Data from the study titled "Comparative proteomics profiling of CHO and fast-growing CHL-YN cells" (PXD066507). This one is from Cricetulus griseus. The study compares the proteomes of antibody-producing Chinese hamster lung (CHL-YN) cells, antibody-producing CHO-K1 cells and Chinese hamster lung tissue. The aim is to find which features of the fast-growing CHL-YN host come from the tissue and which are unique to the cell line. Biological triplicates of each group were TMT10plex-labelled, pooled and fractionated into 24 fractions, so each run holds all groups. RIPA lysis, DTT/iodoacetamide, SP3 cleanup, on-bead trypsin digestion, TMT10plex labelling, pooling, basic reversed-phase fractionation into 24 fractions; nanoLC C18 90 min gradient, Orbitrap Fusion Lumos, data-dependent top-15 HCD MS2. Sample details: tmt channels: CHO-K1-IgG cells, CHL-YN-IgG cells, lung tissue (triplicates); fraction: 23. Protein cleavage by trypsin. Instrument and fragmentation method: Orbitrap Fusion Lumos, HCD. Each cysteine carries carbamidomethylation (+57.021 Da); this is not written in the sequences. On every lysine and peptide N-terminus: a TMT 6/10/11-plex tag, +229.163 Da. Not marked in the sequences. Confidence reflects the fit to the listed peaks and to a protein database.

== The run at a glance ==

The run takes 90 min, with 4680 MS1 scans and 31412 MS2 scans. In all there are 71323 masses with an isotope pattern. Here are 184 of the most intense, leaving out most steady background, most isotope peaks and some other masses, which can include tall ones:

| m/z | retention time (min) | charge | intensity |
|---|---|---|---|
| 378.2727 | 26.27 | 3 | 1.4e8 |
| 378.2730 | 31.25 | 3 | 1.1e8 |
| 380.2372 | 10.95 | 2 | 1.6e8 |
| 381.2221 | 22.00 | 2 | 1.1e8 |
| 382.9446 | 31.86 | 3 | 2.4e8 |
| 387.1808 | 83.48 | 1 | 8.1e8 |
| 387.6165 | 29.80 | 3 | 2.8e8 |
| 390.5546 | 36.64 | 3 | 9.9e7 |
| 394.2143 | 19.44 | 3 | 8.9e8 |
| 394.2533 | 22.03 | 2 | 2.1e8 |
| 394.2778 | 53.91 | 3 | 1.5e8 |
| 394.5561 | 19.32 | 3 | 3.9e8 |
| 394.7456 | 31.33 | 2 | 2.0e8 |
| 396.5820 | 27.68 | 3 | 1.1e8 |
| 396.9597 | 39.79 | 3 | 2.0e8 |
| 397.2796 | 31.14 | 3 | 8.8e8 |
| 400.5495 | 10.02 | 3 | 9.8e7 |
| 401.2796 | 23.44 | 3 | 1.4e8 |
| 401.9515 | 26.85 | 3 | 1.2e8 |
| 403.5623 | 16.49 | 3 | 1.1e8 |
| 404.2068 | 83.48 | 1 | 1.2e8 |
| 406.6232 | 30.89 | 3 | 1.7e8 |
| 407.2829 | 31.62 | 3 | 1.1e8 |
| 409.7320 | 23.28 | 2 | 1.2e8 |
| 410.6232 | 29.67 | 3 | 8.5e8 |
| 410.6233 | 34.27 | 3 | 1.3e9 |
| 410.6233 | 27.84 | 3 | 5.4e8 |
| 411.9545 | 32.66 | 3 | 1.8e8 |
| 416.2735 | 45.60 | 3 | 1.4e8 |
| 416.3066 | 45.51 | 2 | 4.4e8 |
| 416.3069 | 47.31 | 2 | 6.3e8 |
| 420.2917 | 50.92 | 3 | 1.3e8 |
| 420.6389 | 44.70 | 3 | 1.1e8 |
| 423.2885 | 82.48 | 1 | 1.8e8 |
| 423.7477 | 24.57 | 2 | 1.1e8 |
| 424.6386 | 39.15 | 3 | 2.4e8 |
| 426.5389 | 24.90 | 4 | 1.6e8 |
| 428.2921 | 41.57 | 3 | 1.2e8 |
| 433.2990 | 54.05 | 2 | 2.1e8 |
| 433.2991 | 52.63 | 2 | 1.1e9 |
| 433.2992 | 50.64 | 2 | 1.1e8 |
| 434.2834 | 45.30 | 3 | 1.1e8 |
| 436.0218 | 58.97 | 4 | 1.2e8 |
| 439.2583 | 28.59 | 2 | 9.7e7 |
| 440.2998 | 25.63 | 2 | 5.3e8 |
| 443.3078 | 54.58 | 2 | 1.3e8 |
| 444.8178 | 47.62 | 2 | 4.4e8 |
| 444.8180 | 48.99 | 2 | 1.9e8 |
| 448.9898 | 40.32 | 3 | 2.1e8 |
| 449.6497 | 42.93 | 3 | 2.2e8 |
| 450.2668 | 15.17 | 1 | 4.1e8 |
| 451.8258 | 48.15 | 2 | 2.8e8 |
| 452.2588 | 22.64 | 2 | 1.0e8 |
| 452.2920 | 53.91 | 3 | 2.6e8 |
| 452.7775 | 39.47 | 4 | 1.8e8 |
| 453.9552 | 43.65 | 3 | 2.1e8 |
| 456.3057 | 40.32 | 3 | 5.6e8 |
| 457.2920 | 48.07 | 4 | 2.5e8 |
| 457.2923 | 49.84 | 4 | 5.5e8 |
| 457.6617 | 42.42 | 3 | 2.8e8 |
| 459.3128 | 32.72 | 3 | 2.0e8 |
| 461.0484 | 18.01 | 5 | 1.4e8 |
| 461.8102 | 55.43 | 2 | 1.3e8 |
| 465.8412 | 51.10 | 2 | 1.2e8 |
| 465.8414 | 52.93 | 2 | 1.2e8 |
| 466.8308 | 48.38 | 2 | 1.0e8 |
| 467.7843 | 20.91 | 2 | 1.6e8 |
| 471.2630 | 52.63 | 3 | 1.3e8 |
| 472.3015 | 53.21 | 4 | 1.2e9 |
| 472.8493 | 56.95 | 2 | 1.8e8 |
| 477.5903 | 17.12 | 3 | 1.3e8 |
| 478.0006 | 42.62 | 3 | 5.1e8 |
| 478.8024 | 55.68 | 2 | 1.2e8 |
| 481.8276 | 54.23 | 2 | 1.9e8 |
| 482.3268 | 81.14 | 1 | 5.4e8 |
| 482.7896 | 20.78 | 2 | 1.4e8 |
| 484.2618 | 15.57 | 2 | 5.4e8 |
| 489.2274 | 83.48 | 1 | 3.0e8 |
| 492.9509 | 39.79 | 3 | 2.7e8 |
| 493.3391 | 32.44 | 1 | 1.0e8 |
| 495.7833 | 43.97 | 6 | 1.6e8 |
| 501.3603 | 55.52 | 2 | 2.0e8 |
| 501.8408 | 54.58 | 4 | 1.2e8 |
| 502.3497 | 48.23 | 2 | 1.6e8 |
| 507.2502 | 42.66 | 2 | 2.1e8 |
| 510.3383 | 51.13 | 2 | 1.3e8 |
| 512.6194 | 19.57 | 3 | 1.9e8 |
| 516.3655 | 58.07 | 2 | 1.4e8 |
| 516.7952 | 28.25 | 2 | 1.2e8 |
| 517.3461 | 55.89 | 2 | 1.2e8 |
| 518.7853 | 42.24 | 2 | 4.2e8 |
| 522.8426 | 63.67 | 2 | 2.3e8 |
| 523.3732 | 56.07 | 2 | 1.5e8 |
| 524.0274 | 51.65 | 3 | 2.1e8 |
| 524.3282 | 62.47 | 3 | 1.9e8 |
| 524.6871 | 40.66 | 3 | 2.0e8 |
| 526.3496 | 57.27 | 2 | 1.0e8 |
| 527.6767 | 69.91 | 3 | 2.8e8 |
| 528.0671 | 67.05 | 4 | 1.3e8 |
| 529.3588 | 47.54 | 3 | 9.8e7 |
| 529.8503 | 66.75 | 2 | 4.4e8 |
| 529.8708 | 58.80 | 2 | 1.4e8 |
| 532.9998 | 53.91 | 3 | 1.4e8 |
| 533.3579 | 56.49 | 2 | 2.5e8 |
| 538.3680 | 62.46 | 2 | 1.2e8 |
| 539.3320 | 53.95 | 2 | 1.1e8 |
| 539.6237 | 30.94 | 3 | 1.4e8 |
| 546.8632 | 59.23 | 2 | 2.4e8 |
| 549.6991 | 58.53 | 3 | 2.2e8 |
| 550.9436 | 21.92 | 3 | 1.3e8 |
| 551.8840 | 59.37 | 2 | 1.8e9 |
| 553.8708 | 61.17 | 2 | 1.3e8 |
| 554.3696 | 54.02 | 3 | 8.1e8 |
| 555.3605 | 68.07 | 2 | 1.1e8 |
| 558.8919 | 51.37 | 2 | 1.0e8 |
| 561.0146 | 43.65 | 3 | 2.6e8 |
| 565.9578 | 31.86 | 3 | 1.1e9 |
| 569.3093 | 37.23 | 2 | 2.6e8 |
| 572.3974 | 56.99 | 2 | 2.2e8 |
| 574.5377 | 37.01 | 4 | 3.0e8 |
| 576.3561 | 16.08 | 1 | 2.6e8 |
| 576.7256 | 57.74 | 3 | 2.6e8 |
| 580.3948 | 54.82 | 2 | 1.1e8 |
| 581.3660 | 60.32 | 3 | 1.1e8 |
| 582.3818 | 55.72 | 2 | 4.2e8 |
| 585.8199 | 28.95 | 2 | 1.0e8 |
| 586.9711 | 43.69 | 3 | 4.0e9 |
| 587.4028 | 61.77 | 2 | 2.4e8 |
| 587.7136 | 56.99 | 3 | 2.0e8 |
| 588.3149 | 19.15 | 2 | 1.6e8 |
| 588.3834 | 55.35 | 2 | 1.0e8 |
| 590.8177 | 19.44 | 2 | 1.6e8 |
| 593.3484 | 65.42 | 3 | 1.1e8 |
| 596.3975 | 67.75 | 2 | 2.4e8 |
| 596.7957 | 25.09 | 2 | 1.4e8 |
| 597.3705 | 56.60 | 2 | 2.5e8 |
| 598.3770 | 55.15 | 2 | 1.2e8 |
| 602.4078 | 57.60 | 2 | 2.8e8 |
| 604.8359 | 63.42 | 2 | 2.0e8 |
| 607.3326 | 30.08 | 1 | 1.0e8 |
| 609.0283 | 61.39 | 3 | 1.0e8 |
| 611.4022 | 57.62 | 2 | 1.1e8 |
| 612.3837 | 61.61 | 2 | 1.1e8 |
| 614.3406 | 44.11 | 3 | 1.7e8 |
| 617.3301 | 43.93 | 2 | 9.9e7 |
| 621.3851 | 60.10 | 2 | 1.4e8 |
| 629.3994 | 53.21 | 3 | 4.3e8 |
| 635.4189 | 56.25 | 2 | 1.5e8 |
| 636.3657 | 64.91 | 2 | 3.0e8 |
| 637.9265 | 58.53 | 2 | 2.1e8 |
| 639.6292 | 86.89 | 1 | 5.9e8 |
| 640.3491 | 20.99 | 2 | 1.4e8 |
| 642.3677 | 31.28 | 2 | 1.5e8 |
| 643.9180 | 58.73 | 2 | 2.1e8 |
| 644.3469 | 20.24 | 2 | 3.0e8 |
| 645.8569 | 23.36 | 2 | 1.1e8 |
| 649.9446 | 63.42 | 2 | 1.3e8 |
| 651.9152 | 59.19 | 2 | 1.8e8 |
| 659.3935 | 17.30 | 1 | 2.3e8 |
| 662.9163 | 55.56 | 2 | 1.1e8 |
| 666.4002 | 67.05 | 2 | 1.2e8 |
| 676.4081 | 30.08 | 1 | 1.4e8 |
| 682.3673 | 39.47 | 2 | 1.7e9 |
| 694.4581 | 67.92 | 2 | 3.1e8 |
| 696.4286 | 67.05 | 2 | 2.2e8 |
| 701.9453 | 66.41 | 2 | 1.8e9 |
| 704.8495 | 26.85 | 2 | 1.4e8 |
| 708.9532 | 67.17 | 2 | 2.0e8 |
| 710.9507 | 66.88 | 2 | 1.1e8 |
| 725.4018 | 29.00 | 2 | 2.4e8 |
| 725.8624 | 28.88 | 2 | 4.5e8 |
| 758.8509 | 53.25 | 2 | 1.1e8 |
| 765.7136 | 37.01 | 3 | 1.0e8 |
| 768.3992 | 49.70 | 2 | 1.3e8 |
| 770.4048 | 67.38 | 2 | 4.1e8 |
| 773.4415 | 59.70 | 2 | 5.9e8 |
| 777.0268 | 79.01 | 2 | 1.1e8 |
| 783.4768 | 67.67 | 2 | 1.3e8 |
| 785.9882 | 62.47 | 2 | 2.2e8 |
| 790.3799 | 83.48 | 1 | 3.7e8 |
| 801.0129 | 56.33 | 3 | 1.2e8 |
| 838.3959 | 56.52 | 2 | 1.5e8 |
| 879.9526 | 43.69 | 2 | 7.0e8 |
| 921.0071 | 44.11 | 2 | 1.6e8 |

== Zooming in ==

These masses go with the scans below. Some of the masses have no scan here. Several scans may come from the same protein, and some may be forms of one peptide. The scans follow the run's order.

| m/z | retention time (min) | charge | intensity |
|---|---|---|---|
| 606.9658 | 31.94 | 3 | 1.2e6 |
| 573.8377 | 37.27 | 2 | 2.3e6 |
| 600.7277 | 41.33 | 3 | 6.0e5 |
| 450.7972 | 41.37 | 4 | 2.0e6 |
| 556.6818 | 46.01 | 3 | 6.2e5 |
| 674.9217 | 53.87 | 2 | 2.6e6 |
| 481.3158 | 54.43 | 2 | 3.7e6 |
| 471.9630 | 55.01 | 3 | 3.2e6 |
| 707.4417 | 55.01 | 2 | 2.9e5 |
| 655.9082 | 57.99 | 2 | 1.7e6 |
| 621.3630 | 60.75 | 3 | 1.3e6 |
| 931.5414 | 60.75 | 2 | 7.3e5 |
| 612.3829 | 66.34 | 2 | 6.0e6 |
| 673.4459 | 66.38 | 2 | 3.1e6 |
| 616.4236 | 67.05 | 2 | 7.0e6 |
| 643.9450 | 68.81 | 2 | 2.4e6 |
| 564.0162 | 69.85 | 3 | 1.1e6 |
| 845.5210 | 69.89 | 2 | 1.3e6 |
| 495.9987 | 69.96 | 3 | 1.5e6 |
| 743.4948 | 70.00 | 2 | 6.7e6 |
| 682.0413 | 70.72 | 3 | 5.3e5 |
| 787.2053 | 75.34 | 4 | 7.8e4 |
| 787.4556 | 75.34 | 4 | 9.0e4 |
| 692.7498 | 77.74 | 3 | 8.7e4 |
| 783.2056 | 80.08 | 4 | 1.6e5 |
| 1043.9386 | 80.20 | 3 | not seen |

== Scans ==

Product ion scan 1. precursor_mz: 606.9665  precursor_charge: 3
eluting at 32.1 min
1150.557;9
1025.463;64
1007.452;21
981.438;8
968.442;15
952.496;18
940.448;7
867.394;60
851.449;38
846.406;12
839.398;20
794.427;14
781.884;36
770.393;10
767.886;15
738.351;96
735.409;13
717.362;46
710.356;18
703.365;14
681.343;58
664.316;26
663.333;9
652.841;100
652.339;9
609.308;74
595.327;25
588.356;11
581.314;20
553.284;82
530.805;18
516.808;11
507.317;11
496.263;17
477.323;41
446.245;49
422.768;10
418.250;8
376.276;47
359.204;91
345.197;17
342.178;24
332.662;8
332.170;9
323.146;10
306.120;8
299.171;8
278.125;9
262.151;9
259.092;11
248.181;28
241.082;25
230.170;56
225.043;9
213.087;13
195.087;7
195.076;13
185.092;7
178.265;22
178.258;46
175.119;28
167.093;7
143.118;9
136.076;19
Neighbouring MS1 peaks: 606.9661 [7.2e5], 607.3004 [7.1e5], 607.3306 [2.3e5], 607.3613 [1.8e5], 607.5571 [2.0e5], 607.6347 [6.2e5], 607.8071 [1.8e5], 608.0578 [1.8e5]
Labelled peaks: 175.119: y1; 262.151: y2; 359.204: y3; 496.263: y4; 553.284: y5; 681.343: y6; 794.427: y7; 851.449: y8; 952.496: y9; 345.197: b1; 446.245: b2; 609.308: b3; 738.351: b4; 867.394: b5; 968.442: b6; 1025.463: b7; 342.178: y3-NH3; 663.333: y6-H2O; 664.316: y6-NH3; 332.170: y6-H2O++; 332.662: y6-NH3++; 1007.452: b7-H2O; 418.250: a2; 581.314: a3; 710.356: a4; 839.398: a5; 940.448: a6; 167.093: internal GH-CO; 185.092: internal PS; 195.087: internal GH; 241.082: internal EE-H2O; 259.092: internal EE; 299.171: internal GLQ; 323.146: internal QGH; 136.076: imm(Y); 230.170: whole tag
Assignment: DTYEETGLQGHPSR 99%
Source protein: Ribonuclease P 40 subunit (Rpp40, G3GZ25)

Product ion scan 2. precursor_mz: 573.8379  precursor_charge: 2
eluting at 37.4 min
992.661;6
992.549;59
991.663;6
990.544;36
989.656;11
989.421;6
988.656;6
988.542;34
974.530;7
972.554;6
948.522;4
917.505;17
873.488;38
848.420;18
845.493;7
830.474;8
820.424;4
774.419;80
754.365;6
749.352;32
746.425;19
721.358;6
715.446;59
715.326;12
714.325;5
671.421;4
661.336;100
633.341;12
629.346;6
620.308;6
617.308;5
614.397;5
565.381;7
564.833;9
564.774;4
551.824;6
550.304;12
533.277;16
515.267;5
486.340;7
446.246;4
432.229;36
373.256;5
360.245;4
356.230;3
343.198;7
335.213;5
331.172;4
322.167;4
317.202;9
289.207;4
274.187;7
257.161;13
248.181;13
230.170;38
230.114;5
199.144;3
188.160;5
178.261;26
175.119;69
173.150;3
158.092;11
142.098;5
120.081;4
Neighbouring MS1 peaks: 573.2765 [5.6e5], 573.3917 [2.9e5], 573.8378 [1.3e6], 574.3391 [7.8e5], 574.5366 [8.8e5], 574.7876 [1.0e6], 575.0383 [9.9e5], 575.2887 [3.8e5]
Labelled peaks: 175.119: y1; 274.187: y2; 373.256: y3; 486.340: y4; 614.397: y5; 715.446: y6; 830.474: y7; 317.202: b1; 432.229: b2; 533.277: b3; 661.336: b4; 774.419: b5; 873.488: b6; 972.554: b7; 158.092: y1-NH3; 257.161: y2-NH3; 356.230: y3-NH3; 515.267: b3-H2O; 289.207: a1; 633.341: a4; 746.425: a5; 845.493: a6; 564.833: precursor-H2O++; 199.144: internal VV; 230.114: internal TQ; 343.198: internal TQL; 230.170: whole tag
Assignment: SDTQLVVR 99%
Source protein: Stalled ribosome sensor GCN1 (Gcn1, A0A8C2LJ24)

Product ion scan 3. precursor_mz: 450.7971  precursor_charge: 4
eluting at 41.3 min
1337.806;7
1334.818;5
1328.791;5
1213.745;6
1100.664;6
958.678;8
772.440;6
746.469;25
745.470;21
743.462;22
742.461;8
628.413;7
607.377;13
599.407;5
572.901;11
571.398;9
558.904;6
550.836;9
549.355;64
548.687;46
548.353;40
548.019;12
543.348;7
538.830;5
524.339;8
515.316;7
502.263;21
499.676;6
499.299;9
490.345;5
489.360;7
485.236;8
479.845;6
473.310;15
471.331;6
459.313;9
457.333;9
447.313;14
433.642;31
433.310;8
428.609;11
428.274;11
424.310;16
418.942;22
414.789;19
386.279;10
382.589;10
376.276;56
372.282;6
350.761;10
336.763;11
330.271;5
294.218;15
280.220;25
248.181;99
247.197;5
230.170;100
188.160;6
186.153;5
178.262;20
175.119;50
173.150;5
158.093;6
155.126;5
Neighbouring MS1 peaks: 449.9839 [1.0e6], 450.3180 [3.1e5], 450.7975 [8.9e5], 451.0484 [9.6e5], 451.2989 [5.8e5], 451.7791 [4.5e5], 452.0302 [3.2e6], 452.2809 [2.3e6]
Labelled peaks: 175.119: y1; 502.263: y4; 515.316: y7++; 1100.664: y8; 550.836: y8++; 1213.745: y9; 607.377: y9++; 294.218: b1++; 350.761: b2++; 386.279: b3++; 414.789: b4++; 471.331: b5++; 433.642: b6+++; 499.676: b8+++; 158.093: y1-NH3; 485.236: y4-NH3; 599.407: internal AGLK; 230.170: whole tag
Assignment: KLAGLKPTER 99%
Source protein: Vacuolar protein sorting-associated protein 18 homolog (Vps18, G3ICK2)

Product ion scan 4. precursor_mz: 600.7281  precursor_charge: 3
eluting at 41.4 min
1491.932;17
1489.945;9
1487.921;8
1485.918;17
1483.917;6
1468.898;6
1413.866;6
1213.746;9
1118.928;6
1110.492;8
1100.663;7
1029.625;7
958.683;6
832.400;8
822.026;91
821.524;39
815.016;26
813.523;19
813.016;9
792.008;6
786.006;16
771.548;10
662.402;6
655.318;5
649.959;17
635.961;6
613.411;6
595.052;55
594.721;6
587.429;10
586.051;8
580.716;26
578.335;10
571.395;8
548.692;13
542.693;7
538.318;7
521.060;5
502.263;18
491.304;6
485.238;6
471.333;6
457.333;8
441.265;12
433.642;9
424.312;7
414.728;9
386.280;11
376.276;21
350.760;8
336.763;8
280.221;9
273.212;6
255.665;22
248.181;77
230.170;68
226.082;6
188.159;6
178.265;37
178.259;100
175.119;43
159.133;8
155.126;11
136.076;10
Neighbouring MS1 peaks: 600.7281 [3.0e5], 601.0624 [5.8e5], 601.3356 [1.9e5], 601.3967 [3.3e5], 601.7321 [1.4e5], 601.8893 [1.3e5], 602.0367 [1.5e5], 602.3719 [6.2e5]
The same neutral mass as scan 3, at another charge and at about the same time. Shared peaks include scan 3's b2++, b3++, b5++, y1, y4, y8 and y9.
Labelled peaks: 175.119: y1; 502.263: y4; 1029.625: y7; 1100.663: y8; 1213.746: y9; 587.429: b1; 350.760: b2++; 771.548: b3; 386.280: b3++; 471.333: b5++; 649.959: b6++; 813.523: b9++; 485.238: y4-NH3; 594.721: precursor-H2O+++; 595.052: precursor-NH3+++; 230.170: whole tag
Assignment: KLAGLKPTER 99%
Source protein: Vacuolar protein sorting-associated protein 18 homolog (Vps18, G3ICK2)

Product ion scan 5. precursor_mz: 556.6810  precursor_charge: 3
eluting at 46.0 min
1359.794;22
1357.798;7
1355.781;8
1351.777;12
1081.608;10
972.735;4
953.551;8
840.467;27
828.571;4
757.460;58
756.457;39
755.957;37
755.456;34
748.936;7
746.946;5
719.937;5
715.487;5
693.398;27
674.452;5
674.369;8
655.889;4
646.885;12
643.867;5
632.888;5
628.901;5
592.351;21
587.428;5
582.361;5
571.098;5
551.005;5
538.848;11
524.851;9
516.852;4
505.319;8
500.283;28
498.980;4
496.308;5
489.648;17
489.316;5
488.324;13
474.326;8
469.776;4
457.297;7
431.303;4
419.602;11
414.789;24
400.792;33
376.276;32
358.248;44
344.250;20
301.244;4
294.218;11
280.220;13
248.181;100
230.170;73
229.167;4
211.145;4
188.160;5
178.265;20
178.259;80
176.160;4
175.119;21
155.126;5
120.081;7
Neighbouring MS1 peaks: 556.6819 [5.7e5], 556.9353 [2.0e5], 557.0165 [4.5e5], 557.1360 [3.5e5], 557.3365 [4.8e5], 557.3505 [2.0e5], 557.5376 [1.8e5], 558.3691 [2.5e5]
Labelled peaks: 376.276: y1; 505.319: y2; 592.351: y3; 693.398: y4; 840.467: y5; 953.551: y6; 1081.608: y7; 587.428: b1; 294.218: b1++; 715.487: b2; 358.248: b2++; 828.571: b3; 414.789: b3++; 488.324: b4++; 538.848: b5++; 582.361: b6++; 646.885: b7++; 551.005: precursor-NH3+++; 120.081: imm(F); 230.170: whole tag
Assignment: KQIFTSEK 99%
Source protein: Stalled ribosome sensor GCN1 (Gcn1, A0A8C2LJ24)

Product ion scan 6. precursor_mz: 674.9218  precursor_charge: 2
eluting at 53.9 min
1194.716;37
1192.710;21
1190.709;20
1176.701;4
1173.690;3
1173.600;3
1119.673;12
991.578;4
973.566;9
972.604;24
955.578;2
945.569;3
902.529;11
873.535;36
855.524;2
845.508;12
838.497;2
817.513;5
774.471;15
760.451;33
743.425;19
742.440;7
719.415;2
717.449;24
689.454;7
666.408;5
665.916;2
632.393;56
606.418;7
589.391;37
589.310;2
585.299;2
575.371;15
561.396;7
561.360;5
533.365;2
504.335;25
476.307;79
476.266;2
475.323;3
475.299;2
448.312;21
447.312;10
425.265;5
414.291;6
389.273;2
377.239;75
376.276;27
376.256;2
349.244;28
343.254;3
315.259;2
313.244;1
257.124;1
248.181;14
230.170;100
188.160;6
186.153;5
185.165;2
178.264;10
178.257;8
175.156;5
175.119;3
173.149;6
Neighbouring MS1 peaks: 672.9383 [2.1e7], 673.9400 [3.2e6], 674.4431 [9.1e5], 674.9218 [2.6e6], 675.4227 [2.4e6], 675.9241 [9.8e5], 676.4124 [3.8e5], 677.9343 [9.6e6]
Labelled peaks: 376.276: y1; 447.312: y2; 504.335: y3; 575.371: y4; 632.393: y5; 760.451: y6; 873.535: y7; 972.604: y8; 377.239: b1; 476.307: b2; 589.391: b3; 717.449: b4; 774.471: b5; 845.508: b6; 902.529: b7; 973.566: b8; 743.425: y6-NH3; 955.578: y8-NH3; 349.244: a1; 448.312: a2; 561.396: a3; 689.454: a4; 817.513: a6; 945.569: a8; 665.916: precursor-H2O++; 666.408: precursor-NH3++; 257.124: internal QGA; 230.170: whole tag
Assignment: FVIQGAGAK 99%
Source protein: Stalled ribosome sensor GCN1 (Gcn1, A0A8C2LJ24)

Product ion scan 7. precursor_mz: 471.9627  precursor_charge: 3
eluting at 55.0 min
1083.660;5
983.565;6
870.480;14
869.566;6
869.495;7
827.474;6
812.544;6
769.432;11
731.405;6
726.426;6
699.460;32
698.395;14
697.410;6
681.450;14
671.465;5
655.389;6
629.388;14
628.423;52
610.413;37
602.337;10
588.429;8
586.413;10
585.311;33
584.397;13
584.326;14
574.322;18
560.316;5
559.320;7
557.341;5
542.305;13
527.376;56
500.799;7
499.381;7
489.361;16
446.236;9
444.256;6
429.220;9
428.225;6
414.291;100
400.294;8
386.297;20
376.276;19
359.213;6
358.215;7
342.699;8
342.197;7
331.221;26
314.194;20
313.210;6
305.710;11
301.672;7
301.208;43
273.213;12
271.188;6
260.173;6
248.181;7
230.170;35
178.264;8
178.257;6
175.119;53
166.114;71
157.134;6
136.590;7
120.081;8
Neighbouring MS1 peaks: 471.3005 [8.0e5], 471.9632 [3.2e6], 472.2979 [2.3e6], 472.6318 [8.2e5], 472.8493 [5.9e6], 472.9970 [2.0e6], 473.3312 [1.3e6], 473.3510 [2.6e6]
Labelled peaks: 175.119: y1; 331.221: y2; 166.114: y2++; 602.337: y5; 301.672: y5++; 358.215: y6++; 444.256: y8++; 500.799: y9++; 557.341: y10++; 301.208: b1; 414.291: b2; 527.376: b3; 628.423: b4; 699.460: b5; 812.544: b6; 869.566: b7; 1083.660: b9; 313.210: y2-H2O; 314.194: y2-NH3; 429.220: y3-NH3; 584.326: y5-H2O; 585.311: y5-NH3; 697.410: y6-H2O; 698.395: y6-NH3; 769.432: y7-NH3; 869.495: y8-H2O; 870.480: y8-NH3; 983.565: y9-NH3; 610.413: b4-H2O; 681.450: b5-H2O; 273.213: a1; 386.297: a2; 499.381: a3; 671.465: a5; 428.225: internal GVDR; 230.170: whole tag
Assignment: AIITALGVDRR 99%
Source protein: Stalled ribosome sensor GCN1 (Gcn1, A0A8C2LJ24)

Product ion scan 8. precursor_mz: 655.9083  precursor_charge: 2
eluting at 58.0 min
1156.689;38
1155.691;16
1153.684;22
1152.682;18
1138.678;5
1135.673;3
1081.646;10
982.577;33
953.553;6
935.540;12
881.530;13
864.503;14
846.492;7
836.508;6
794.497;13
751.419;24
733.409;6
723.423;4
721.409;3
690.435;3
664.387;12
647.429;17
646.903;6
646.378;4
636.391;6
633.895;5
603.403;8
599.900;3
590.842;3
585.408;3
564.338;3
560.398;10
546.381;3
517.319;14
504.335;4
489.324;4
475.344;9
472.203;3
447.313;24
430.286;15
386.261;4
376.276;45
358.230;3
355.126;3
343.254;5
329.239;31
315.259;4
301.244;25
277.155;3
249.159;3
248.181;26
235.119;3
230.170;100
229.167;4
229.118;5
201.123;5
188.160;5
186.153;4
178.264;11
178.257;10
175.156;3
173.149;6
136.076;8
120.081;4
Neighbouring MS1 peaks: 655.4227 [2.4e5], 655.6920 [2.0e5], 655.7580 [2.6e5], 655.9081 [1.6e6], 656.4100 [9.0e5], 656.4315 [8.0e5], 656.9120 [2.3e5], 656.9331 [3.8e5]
Labelled peaks: 376.276: y1; 447.313: y2; 560.398: y3; 647.429: y4; 794.497: y5; 881.530: y6; 982.577: y7; 329.239: b1; 430.286: b2; 517.319: b3; 664.387: b4; 751.419: b5; 864.503: b6; 935.540: b7; 646.378: b4-H2O; 733.409: b5-H2O; 846.492: b6-H2O; 301.244: a1; 489.324: a3; 636.391: a4; 723.423: a5; 836.508: a6; 646.903: precursor-H2O++; 201.123: internal SL; 120.081: imm(F); 230.170: whole tag
Assignment: VTSFSLAK 99%
Source protein: Phospholipase B-like (Plbd2, G3I6T1)

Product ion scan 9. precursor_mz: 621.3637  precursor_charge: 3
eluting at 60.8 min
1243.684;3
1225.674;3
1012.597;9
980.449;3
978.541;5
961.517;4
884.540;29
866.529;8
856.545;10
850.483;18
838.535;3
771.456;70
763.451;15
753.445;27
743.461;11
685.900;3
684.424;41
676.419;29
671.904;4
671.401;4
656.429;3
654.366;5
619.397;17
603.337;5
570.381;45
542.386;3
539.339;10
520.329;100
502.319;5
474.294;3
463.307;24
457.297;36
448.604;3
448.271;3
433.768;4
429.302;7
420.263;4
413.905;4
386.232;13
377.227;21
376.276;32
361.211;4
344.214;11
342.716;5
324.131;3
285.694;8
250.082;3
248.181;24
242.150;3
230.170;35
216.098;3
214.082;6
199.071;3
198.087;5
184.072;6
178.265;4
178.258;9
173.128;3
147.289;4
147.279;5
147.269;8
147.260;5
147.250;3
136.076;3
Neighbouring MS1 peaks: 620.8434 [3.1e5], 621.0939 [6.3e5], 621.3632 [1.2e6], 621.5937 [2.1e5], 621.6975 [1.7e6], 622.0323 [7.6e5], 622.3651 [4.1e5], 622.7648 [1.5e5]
Labelled peaks: 376.276: y1; 463.307: y2; 520.329: y3; 619.397: y4; 676.419: y5; 763.451: y6; 850.483: y7; 978.541: y8; 344.214: b1; 457.297: b2; 570.381: b3; 684.424: b4; 771.456: b5; 884.540: b6; 1012.597: b7; 1243.684: b10; 502.319: y3-H2O; 961.517: y8-NH3; 753.445: b5-H2O; 866.529: b6-H2O; 1225.674: b10-H2O; 429.302: a2; 542.386: a3; 656.429: a4; 743.461: a5; 856.545: a6; 198.087: internal QS-H2O; 216.098: internal QS; 242.150: internal LQ; 230.170: whole tag
Assignment: NLLNSLQSSGVGSK 99%
Source protein: Stalled ribosome sensor GCN1 (Gcn1, A0A8C2LJ24)

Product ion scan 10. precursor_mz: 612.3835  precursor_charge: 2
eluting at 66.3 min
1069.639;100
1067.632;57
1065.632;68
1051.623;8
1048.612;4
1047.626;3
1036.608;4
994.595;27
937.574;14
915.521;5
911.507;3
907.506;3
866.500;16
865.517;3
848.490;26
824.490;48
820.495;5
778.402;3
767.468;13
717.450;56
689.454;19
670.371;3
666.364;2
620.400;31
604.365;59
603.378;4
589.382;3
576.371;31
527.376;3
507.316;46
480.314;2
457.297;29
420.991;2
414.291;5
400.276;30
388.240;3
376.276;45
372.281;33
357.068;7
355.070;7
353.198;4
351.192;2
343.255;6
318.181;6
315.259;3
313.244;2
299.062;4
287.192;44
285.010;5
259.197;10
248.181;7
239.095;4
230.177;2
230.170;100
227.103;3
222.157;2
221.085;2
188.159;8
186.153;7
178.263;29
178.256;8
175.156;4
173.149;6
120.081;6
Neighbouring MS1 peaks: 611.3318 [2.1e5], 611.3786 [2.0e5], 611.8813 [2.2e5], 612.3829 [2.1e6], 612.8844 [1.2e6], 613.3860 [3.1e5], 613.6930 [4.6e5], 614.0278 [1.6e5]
Labelled peaks: 376.276: y1; 507.316: y2; 620.400: y3; 767.468: y4; 824.490: y5; 937.574: y6; 287.192: b1; 400.276: b2; 457.297: b3; 604.365: b4; 717.450: b5; 848.490: b6; 259.197: a1; 372.281: a2; 576.371: a4; 689.454: a5; 820.495: a6; 603.378: precursor-H2O++; 318.181: internal IGF; 120.081: imm(F); 230.170: whole tag
Assignment: GIGFLMK 99%
Source protein: Stalled ribosome sensor GCN1 (Gcn1, A0A8C2LJ24)

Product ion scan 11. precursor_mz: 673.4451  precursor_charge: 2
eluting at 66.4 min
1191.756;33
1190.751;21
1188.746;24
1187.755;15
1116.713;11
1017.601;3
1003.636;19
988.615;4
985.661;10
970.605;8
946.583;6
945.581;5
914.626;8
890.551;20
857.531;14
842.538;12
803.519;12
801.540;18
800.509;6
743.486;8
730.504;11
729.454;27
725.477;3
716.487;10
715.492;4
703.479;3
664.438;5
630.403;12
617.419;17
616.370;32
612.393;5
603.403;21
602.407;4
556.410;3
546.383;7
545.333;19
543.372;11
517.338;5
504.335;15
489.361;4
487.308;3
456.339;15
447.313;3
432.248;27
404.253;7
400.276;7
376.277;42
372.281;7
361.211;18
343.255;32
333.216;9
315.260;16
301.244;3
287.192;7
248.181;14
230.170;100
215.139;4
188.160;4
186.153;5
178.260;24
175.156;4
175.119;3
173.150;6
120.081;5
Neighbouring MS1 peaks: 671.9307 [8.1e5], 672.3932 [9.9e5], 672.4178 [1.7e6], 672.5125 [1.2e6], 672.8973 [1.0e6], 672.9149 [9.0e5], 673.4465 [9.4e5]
Labelled peaks: 376.277: y1; 489.361: y2; 546.383: y3; 603.403: y4; 716.487: y5; 803.519: y6; 890.551: y7; 1003.636: y8; 343.255: b1; 456.339: b2; 543.372: b3; 630.403: b4; 743.486: b5; 800.509: b6; 857.531: b7; 612.393: b4-H2O; 725.477: b5-H2O; 315.260: a1; 602.407: a4; 715.492: a5; 664.438: precursor-H2O++; 230.170: whole tag
Assignment: LLSSLGGIK 99%
Source protein: Stalled ribosome sensor GCN1 (Gcn1, A0A8C2LJ24)
Apparently also in the isolation window: MAIALLQK, charge 2, m/z 673.43; its peaks: 432.248: b2; 504.335: y2; 545.333: b3; 616.370: b4; 617.419: y3; 729.454: b5; 730.504: y4; 801.540: y5; 842.538: b6; 914.626: y6; 985.661: y7

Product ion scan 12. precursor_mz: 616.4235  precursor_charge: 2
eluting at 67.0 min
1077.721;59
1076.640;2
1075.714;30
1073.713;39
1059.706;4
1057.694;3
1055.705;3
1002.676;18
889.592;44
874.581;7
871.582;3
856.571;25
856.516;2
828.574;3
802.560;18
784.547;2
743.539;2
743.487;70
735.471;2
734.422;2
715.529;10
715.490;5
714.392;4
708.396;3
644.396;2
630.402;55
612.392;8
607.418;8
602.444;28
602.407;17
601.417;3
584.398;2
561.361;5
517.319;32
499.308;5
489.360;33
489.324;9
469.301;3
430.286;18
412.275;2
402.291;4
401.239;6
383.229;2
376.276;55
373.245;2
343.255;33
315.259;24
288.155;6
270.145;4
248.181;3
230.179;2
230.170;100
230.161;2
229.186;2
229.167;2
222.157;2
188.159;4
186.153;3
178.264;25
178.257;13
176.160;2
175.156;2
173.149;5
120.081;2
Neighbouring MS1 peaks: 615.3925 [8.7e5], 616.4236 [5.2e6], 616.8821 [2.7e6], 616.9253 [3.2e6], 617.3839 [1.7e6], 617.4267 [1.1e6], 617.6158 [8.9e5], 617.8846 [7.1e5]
Labelled peaks: 376.276: y1; 489.360: y2; 602.444: y3; 715.529: y4; 802.560: y5; 889.592: y6; 343.255: b1; 430.286: b2; 517.319: b3; 630.402: b4; 743.487: b5; 856.571: b6; 784.547: y5-H2O; 871.582: y6-H2O; 412.275: b2-H2O; 499.308: b3-H2O; 612.392: b4-H2O; 315.259: a1; 402.291: a2; 489.324: a3; 602.407: a4; 715.490: a5; 828.574: a6; 607.418: precursor-H2O++; 270.145: internal SSL-H2O; 288.155: internal SSL; 401.239: internal SSLL; 230.170: whole tag
Assignment: LSSLLIK 99%
Source protein: Stalled ribosome sensor GCN1 (Gcn1, A0A8C2LJ24)

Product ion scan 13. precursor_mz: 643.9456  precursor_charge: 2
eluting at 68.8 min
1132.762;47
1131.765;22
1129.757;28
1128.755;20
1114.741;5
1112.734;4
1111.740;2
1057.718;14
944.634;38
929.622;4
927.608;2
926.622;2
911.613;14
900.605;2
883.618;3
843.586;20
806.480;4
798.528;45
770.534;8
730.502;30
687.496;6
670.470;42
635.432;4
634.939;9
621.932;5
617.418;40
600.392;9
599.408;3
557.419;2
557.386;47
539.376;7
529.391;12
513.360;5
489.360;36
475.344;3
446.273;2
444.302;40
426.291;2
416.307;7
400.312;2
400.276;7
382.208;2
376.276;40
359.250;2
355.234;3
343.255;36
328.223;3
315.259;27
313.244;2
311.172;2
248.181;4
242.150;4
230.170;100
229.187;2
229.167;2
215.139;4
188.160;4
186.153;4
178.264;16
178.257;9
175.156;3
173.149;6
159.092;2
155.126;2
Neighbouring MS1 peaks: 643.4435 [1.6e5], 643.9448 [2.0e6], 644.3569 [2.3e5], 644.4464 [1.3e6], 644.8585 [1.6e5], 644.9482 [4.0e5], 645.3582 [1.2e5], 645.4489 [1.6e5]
Labelled peaks: 376.276: y1; 489.360: y2; 617.418: y3; 730.502: y4; 843.586: y5; 944.634: y6; 343.255: b1; 444.302: b2; 557.386: b3; 670.470: b4; 798.528: b5; 911.613: b6; 359.250: y1-NH3; 599.408: y3-H2O; 600.392: y3-NH3; 926.622: y6-H2O; 927.608: y6-NH3; 426.291: b2-H2O; 539.376: b3-H2O; 315.259: a1; 416.307: a2; 529.391: a3; 770.534: a5; 883.618: a6; 634.939: precursor-H2O++; 635.432: precursor-NH3++; 215.139: internal TL; 242.150: internal LQ; 328.223: internal TLL; 355.234: internal LLQ; 230.170: whole tag
Assignment: LTLLQLK 99%
Source protein: Phospholipase B-like (Plbd2, G3I6T1)

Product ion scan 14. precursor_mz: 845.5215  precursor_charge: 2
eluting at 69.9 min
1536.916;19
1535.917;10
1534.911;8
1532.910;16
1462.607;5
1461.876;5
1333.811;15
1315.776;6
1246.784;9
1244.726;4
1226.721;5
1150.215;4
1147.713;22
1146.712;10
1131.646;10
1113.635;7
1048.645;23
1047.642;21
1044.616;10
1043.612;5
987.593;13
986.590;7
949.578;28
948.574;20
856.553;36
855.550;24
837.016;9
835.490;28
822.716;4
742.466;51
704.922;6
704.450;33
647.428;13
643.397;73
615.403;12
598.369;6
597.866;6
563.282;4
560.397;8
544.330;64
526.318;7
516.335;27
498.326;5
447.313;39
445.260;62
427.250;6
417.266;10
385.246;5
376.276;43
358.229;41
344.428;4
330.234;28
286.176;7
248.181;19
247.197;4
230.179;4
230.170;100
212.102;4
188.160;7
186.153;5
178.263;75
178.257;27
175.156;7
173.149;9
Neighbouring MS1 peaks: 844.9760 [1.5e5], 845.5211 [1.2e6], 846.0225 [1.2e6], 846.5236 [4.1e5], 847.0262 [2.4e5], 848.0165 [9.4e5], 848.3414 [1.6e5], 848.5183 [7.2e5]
Labelled peaks: 376.276: y1; 447.313: y2; 560.397: y3; 647.428: y4; 704.450: y5; 835.490: y6; 948.574: y7; 1047.642: y8; 1146.712: y9; 358.229: b1; 445.260: b2; 544.330: b3; 643.397: b4; 742.466: b5; 855.550: b6; 986.590: b7; 1043.612: b8; 1315.776: y11-NH3; 427.250: b2-H2O; 526.318: b3-H2O; 330.234: a1; 417.266: a2; 516.335: a3; 615.403: a4; 286.176: internal SVV; 385.246: internal SVVV; 230.170: whole tag; 1048.645: y8 iso1
Assignment: QSVVVLMGSLAK 99%
Source protein: Stalled ribosome sensor GCN1 (Gcn1, A0A8C2LJ24)

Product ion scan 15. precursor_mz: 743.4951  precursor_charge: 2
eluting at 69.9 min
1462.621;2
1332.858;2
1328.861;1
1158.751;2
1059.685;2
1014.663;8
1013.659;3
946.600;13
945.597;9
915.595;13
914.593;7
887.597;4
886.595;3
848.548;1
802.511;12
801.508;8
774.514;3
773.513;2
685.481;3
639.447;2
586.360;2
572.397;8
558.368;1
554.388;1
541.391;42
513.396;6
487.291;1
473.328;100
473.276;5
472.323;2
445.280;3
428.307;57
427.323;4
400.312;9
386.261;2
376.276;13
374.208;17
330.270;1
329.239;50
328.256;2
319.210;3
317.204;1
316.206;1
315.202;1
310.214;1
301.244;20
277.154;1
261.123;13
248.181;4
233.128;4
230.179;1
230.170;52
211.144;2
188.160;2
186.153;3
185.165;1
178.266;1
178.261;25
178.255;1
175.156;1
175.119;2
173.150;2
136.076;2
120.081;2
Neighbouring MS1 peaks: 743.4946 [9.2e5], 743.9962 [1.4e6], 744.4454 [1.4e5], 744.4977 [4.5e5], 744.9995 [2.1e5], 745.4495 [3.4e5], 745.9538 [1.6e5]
Labelled peaks: 376.276: y1; 473.328: y2; 572.397: y3; 685.481: y4; 848.548: y5; 945.597: y6; 329.239: b1; 428.307: b2; 541.391: b3; 801.508: b5; 914.593: b6; 1013.659: b7; 554.388: y3-H2O; 301.244: a1; 400.312: a2; 513.396: a3; 773.513: a5; 886.595: a6; 211.144: internal LP; 233.128: internal PY-CO; 261.123: internal PY; 277.154: internal YL; 310.214: internal VLP; 374.208: internal LPY; 473.276: internal VLPY; 487.291: internal LPYL; 136.076: imm(Y); 230.170: whole tag
Assignment: VVLPYLVPK 99%
Source protein: Stalled ribosome sensor GCN1 (Gcn1, A0A8C2LJ24)

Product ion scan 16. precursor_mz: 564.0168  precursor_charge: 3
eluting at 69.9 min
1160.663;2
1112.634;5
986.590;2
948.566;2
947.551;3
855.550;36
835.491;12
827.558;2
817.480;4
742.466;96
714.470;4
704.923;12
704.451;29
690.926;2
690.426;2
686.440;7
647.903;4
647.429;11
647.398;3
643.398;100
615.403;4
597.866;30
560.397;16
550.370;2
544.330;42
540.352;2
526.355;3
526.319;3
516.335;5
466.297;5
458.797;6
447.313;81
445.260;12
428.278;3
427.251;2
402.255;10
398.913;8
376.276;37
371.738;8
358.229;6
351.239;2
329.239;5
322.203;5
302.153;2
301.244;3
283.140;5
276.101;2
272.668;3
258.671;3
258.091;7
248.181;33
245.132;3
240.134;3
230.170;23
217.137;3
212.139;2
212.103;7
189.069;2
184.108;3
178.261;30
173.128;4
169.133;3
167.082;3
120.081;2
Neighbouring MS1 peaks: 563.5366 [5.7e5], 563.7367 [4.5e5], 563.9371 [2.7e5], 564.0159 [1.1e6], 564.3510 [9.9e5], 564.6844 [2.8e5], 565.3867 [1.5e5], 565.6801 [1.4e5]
Same neutral mass as scan 14, at another charge and at about the same time. The peaks in common include scan 14's b7, y1, y2, y3, y4, y5, y6 and y7.
Labelled peaks: 376.276: y1; 447.313: y2; 560.397: y3; 647.429: y4; 704.451: y5; 835.491: y6; 948.566: y7; 358.229: b1; 445.260: b2; 544.330: b3; 643.398: b4; 742.466: b5; 855.550: b6; 986.590: b7; 686.440: y5-H2O; 817.480: y6-H2O; 427.251: b2-H2O; 526.319: b3-H2O; 1112.634: b9-H2O; 516.335: a3; 615.403: a4; 714.470: a5; 827.558: a6; 189.069: internal MG; 217.137: internal LM-CO; 245.132: internal LM; 258.091: internal MGS-H2O; 276.101: internal MGS; 302.153: internal LMG; 230.170: whole tag
Assignment: QSVVVLMGSLAK 99%
Source protein: Stalled ribosome sensor GCN1 (Gcn1, A0A8C2LJ24)

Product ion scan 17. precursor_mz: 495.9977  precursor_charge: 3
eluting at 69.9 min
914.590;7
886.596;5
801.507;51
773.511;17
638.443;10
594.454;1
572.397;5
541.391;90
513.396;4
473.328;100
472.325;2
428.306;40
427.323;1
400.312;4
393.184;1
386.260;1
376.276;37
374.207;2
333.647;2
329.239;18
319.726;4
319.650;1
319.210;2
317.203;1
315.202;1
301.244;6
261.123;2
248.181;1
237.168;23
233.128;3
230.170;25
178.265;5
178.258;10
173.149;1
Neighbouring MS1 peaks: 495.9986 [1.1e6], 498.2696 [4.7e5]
Same neutral mass as scan 15, at another charge and at about the same time. Shared peaks include that scan's b1, b2, b3, b5, b6, y1, y2 and y3.
Labelled peaks: 376.276: y1; 473.328: y2; 237.168: y2++; 572.397: y3; 329.239: b1; 428.306: b2; 541.391: b3; 638.443: b4; 801.507: b5; 914.590: b6; 301.244: a1; 400.312: a2; 513.396: a3; 773.511: a5; 886.596: a6; 233.128: internal PY-CO; 261.123: internal PY; 374.207: internal LPY; 230.170: whole tag
Assignment: VVLPYLVPK 99%
Source protein: Stalled ribosome sensor GCN1 (Gcn1, A0A8C2LJ24)

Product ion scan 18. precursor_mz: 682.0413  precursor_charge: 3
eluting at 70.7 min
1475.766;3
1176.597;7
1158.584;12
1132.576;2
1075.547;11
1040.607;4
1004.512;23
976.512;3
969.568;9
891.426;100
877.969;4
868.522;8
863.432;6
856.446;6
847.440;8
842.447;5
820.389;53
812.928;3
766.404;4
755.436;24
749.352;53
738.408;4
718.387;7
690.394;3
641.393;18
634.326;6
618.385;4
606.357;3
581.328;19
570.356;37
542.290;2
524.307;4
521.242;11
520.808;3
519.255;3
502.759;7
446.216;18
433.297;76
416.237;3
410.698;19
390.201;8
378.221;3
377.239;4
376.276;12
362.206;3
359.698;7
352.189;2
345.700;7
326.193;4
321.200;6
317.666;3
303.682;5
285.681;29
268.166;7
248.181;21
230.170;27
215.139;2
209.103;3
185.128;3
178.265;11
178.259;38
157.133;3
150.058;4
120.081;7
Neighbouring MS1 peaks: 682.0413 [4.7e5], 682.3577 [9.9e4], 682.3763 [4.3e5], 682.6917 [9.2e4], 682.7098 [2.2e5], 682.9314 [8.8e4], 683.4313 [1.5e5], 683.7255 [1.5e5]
Labelled peaks: 376.276: y1; 433.297: y2; 570.356: y3; 285.681: y3++; 641.393: y4; 321.200: y4++; 755.436: y5; 378.221: y5++; 868.522: y6; 969.568: y7; 1040.607: y8; 520.808: y8++; 390.201: b1; 521.242: b2; 634.326: b3; 749.352: b4; 820.389: b5; 891.426: b6; 1004.512: b7; 1075.547: b8; 1176.597: b9; 738.408: y5-NH3; 1158.584: b9-H2O; 362.206: a1; 863.432: a6; 976.512: a7; 157.133: internal AL-CO; 185.128: internal AL; 209.103: internal AH; 215.139: internal TL; 230.170: whole tag
Assignment: CMLDAALATLNAHGK 99%
Source protein: Stalled ribosome sensor GCN1 (Gcn1, A0A8C2LJ24)

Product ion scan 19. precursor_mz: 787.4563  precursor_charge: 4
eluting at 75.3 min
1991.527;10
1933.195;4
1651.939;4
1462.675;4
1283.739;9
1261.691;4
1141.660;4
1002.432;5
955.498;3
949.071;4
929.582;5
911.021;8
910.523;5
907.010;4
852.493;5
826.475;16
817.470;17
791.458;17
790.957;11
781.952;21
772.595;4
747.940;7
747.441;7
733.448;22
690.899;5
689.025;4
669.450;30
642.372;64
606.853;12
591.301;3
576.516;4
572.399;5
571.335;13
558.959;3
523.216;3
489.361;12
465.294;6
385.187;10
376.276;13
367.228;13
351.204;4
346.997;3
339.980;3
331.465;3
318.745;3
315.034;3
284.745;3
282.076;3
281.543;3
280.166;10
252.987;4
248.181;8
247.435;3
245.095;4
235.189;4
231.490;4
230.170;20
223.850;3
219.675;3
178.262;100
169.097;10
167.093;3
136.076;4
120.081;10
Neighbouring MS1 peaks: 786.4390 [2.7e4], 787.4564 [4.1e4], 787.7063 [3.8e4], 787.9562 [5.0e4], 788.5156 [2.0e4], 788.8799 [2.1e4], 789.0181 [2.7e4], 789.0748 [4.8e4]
Labelled peaks: 376.276: y1; 489.361: y2; 733.448: y4; 367.228: y4++; 747.940: y11++; 929.582: b5; 465.294: b5++; 1141.660: b7; 571.335: b7++; 606.853: b8++; 1283.739: b9; 642.372: b9++; 690.899: b10++; 747.441: b11++; 790.957: b12++; 1651.939: b13; 826.475: b13++; 910.523: b15++; 572.399: y3-CH4SO; 669.450: y4-CH4SO; 781.952: b12-H2O++; 817.470: b13-H2O++; 169.097: internal AP; 245.095: internal PM(+15.99); 120.081: imm(F); 230.170: whole tag; 791.458: b12++ iso1; 911.021: b15++ iso1
Assignment: VGKGEPDAAPLSAPAFSLVFPM(+15.99)LK as its M+1 isotope 90%; alternatively VGKGEPDAAPLSAPAFSLVFP(+15.99)MLK as its M+1 isotope 10%
Positional isomers that this scan does not fully resolve.
Source protein: Stalled ribosome sensor GCN1 (Gcn1, A0A8C2LJ24)

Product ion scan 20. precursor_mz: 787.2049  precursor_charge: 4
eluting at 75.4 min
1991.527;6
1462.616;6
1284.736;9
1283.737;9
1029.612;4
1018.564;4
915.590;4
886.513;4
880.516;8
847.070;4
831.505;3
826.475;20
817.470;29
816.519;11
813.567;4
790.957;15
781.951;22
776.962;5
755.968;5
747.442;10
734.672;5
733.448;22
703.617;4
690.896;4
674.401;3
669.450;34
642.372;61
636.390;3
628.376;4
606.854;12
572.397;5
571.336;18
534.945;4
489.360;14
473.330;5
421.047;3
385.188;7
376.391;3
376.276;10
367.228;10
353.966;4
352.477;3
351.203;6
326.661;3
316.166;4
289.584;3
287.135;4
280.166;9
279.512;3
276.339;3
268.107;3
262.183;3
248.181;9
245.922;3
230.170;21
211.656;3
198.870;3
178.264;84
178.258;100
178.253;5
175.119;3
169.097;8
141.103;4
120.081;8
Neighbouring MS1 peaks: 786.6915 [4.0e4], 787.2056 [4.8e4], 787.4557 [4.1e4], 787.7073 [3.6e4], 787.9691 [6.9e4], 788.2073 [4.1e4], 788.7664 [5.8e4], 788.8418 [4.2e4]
Labelled peaks: 376.276: y1; 489.360: y2; 636.390: y3; 733.448: y4; 367.228: y4++; 880.516: y5; 571.336: b7++; 606.854: b8++; 1283.737: b9; 642.372: b9++; 690.896: b10++; 747.442: b11++; 790.957: b12++; 826.475: b13++; 572.397: y3-CH4SO; 669.450: y4-CH4SO; 816.519: y5-CH4SO; 915.590: y6-CH4SO; 781.951: b12-H2O++; 817.470: b13-H2O++; 1018.564: b17-H2O++; 316.166: internal PAF; 120.081: imm(F); 230.170: whole tag; 1284.736: b9 iso1
Assignment: VGKGEPDAAPLSAPAFSLVFPM(+15.99)LK 99%
Source protein: Stalled ribosome sensor GCN1 (Gcn1, A0A8C2LJ24)

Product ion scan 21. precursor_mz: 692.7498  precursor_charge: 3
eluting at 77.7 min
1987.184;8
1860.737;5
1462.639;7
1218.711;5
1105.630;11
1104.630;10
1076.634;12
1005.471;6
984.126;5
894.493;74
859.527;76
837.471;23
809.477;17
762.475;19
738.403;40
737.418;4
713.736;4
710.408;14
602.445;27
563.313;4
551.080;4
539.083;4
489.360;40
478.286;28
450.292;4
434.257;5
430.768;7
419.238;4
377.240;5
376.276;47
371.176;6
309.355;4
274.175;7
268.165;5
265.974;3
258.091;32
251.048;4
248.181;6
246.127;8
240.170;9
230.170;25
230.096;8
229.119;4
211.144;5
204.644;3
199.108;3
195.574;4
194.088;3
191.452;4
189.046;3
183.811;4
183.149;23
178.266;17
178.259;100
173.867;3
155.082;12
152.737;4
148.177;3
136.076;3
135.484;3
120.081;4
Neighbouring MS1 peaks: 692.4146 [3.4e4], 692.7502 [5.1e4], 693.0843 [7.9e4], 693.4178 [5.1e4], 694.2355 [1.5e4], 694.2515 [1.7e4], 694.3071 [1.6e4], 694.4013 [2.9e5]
Labelled peaks: 376.276: y1; 489.360: y2; 602.445: y3; 762.475: y4; 859.527: y5; 377.240: b1; 478.286: b2; 738.403: b4; 837.471: b5; 894.493: b6; 1104.630: b8; 450.292: a2; 710.408: a4; 809.477: a5; 1076.634: a8; 155.082: internal GP; 183.149: internal PI-CO; 199.108: internal TP; 211.144: internal PI; 230.096: internal PC-CO; 258.091: internal PC; 268.165: internal GPI; 371.176: internal IPC; 120.081: imm(F); 136.076: imm(Y); 230.170: whole tag; 1105.630: b8 iso1
Assignment: FTPYVGPIIPCILK 99%
Source protein: Stalled ribosome sensor GCN1 (Gcn1, A0A8C2LJ24)

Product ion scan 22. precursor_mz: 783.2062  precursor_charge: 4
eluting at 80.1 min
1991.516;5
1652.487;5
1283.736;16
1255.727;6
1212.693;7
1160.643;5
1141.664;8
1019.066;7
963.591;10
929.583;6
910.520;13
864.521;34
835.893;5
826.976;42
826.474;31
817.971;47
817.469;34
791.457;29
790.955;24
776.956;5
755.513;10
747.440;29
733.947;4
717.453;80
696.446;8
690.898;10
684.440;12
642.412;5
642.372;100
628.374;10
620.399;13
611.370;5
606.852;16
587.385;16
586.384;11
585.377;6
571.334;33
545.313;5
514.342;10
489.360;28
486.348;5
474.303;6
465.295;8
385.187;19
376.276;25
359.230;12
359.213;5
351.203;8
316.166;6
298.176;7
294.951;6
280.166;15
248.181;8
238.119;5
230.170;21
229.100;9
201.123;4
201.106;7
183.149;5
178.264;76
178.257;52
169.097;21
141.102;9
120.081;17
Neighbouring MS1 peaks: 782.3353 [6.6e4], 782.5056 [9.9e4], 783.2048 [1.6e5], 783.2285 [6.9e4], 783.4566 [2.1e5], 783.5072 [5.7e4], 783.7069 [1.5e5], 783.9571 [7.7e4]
Against scan 20, this peptide measures about 15.99 Da lighter. Shared peaks include that scan's b9, b9++, b10++, b11++, b12++, b13++, y1 and y2. Moved by the same mass, divided by the ion's charge: that scan's y3 to 620.399, y4 to 717.453, y4++ to 359.230, y5 to 864.521.
Labelled peaks: 376.276: y1; 489.360: y2; 620.399: y3; 717.453: y4; 359.230: y4++; 864.521: y5; 963.591: y6; 929.583: b5; 465.295: b5++; 1141.664: b7; 571.334: b7++; 1212.693: b8; 606.852: b8++; 1283.736: b9; 642.372: b9++; 690.898: b10++; 747.440: b11++; 790.955: b12++; 826.474: b13++; 910.520: b15++; 817.469: b13-H2O++; 1019.066: b17-NH3++; 141.102: internal AP-CO; 169.097: internal AP; 201.106: internal PM-CO; 201.123: internal LS; 229.100: internal PM; 280.166: internal PLS-H2O; 298.176: internal PLS; 316.166: internal PAF; 120.081: imm(F); 230.170: whole tag; 791.457: b12++ iso1; 817.971: b13-H2O++ iso1; 826.976: b13++ iso1
Assignment: VGKGEPDAAPLSAPAFSLVFPMLK 99%
Source protein: Stalled ribosome sensor GCN1 (Gcn1, A0A8C2LJ24)

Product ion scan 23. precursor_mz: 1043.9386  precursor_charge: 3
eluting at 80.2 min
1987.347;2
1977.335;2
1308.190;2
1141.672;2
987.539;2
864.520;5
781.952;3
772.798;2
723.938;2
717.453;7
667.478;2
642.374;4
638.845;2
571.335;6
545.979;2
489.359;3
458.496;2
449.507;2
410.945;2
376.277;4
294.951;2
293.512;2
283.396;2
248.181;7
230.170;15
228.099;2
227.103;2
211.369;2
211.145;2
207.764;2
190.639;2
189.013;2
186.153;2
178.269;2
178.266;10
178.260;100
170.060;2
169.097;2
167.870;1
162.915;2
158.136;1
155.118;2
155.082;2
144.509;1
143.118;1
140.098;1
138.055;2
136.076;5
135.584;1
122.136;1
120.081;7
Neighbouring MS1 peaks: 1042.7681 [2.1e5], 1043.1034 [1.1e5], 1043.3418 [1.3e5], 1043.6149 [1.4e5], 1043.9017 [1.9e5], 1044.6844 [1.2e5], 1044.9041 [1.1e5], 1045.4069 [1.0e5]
The same neutral mass as scan 22, at another charge and at about the same time. The peaks in common include that scan's b7, b7++, b9++, y1, y2, y4 and y5.
Labelled peaks: 376.277: y1; 489.359: y2; 717.453: y4; 864.520: y5; 1141.672: b7; 571.335: b7++; 642.374: b9++; 781.952: b12-H2O++; 120.081: imm(F); 230.170: whole tag
Assignment: VGKGEPDAAPLSAPAFSLVFPMLK 90%
Source protein: Stalled ribosome sensor GCN1 (Gcn1, A0A8C2LJ24)

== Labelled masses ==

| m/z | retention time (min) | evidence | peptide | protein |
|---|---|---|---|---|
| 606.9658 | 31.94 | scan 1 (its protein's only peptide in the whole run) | DTYEETGLQGHPSR | Rpp40 (rests on one peptide) |
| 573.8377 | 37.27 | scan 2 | SDTQLVVR | Gcn1 |
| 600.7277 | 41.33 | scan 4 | KLAGLKPTER | Vps18 |
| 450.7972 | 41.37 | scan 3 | KLAGLKPTER | Vps18 |
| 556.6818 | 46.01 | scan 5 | KQIFTSEK | Gcn1 |
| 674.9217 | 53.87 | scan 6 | FVIQGAGAK | Gcn1 |
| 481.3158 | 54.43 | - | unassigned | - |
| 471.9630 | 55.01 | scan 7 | AIITALGVDRR | Gcn1 |
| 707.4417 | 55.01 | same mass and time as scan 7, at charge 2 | AIITALGVDRR | Gcn1 |
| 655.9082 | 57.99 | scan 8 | VTSFSLAK | Plbd2 |
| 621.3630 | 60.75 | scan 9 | NLLNSLQSSGVGSK | Gcn1 |
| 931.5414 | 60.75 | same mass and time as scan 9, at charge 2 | NLLNSLQSSGVGSK | Gcn1 |
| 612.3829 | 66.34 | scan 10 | GIGFLMK | Gcn1 |
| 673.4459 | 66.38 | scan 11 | LLSSLGGIK | Gcn1 |
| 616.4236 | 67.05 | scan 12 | LSSLLIK | Gcn1 |
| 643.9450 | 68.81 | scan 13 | LTLLQLK | Plbd2 |
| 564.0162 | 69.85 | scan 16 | QSVVVLMGSLAK | Gcn1 |
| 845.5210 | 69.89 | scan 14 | QSVVVLMGSLAK | Gcn1 |
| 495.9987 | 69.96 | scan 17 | VVLPYLVPK | Gcn1 |
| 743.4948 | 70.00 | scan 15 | VVLPYLVPK | Gcn1 |
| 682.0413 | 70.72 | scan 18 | CMLDAALATLNAHGK | Gcn1 |
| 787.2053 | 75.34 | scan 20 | VGKGEPDAAPLSAPAFSLVFPM(+15.99)LK | Gcn1 |
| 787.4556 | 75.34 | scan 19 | VGKGEPDAAPLSAPAFSLVFPM(+15.99)LK as its M+1 isotope (site uncertain) | Gcn1 |
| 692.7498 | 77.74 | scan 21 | FTPYVGPIIPCILK | Gcn1 |
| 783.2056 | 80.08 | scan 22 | VGKGEPDAAPLSAPAFSLVFPMLK | Gcn1 |
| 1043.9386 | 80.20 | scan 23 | VGKGEPDAAPLSAPAFSLVFPMLK | Gcn1 |

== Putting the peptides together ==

- Scans 2, 5, 6, 7, 9, 10, 11, 12, 14, 15, 16, 17, 18, 19, 20, 21, 22 and 23: 13 peptides of Stalled ribosome sensor GCN1 (Gcn1, A0A8C2LJ24). These scans cover residues 88-101, 522-529, 591-599, 963-986, 1276-1290, 1318-1329, 1772-1785, 1873-1883, 1895-1902, 2076-2084, 2411-2419, 2532-2538 and 2552-2558 of its 2672 residues.
- Scans 8 and 13: 2 peptides of Phospholipase B-like (Plbd2, G3I6T1). These scans cover residues 180-186 and 531-538 of its 585 residues.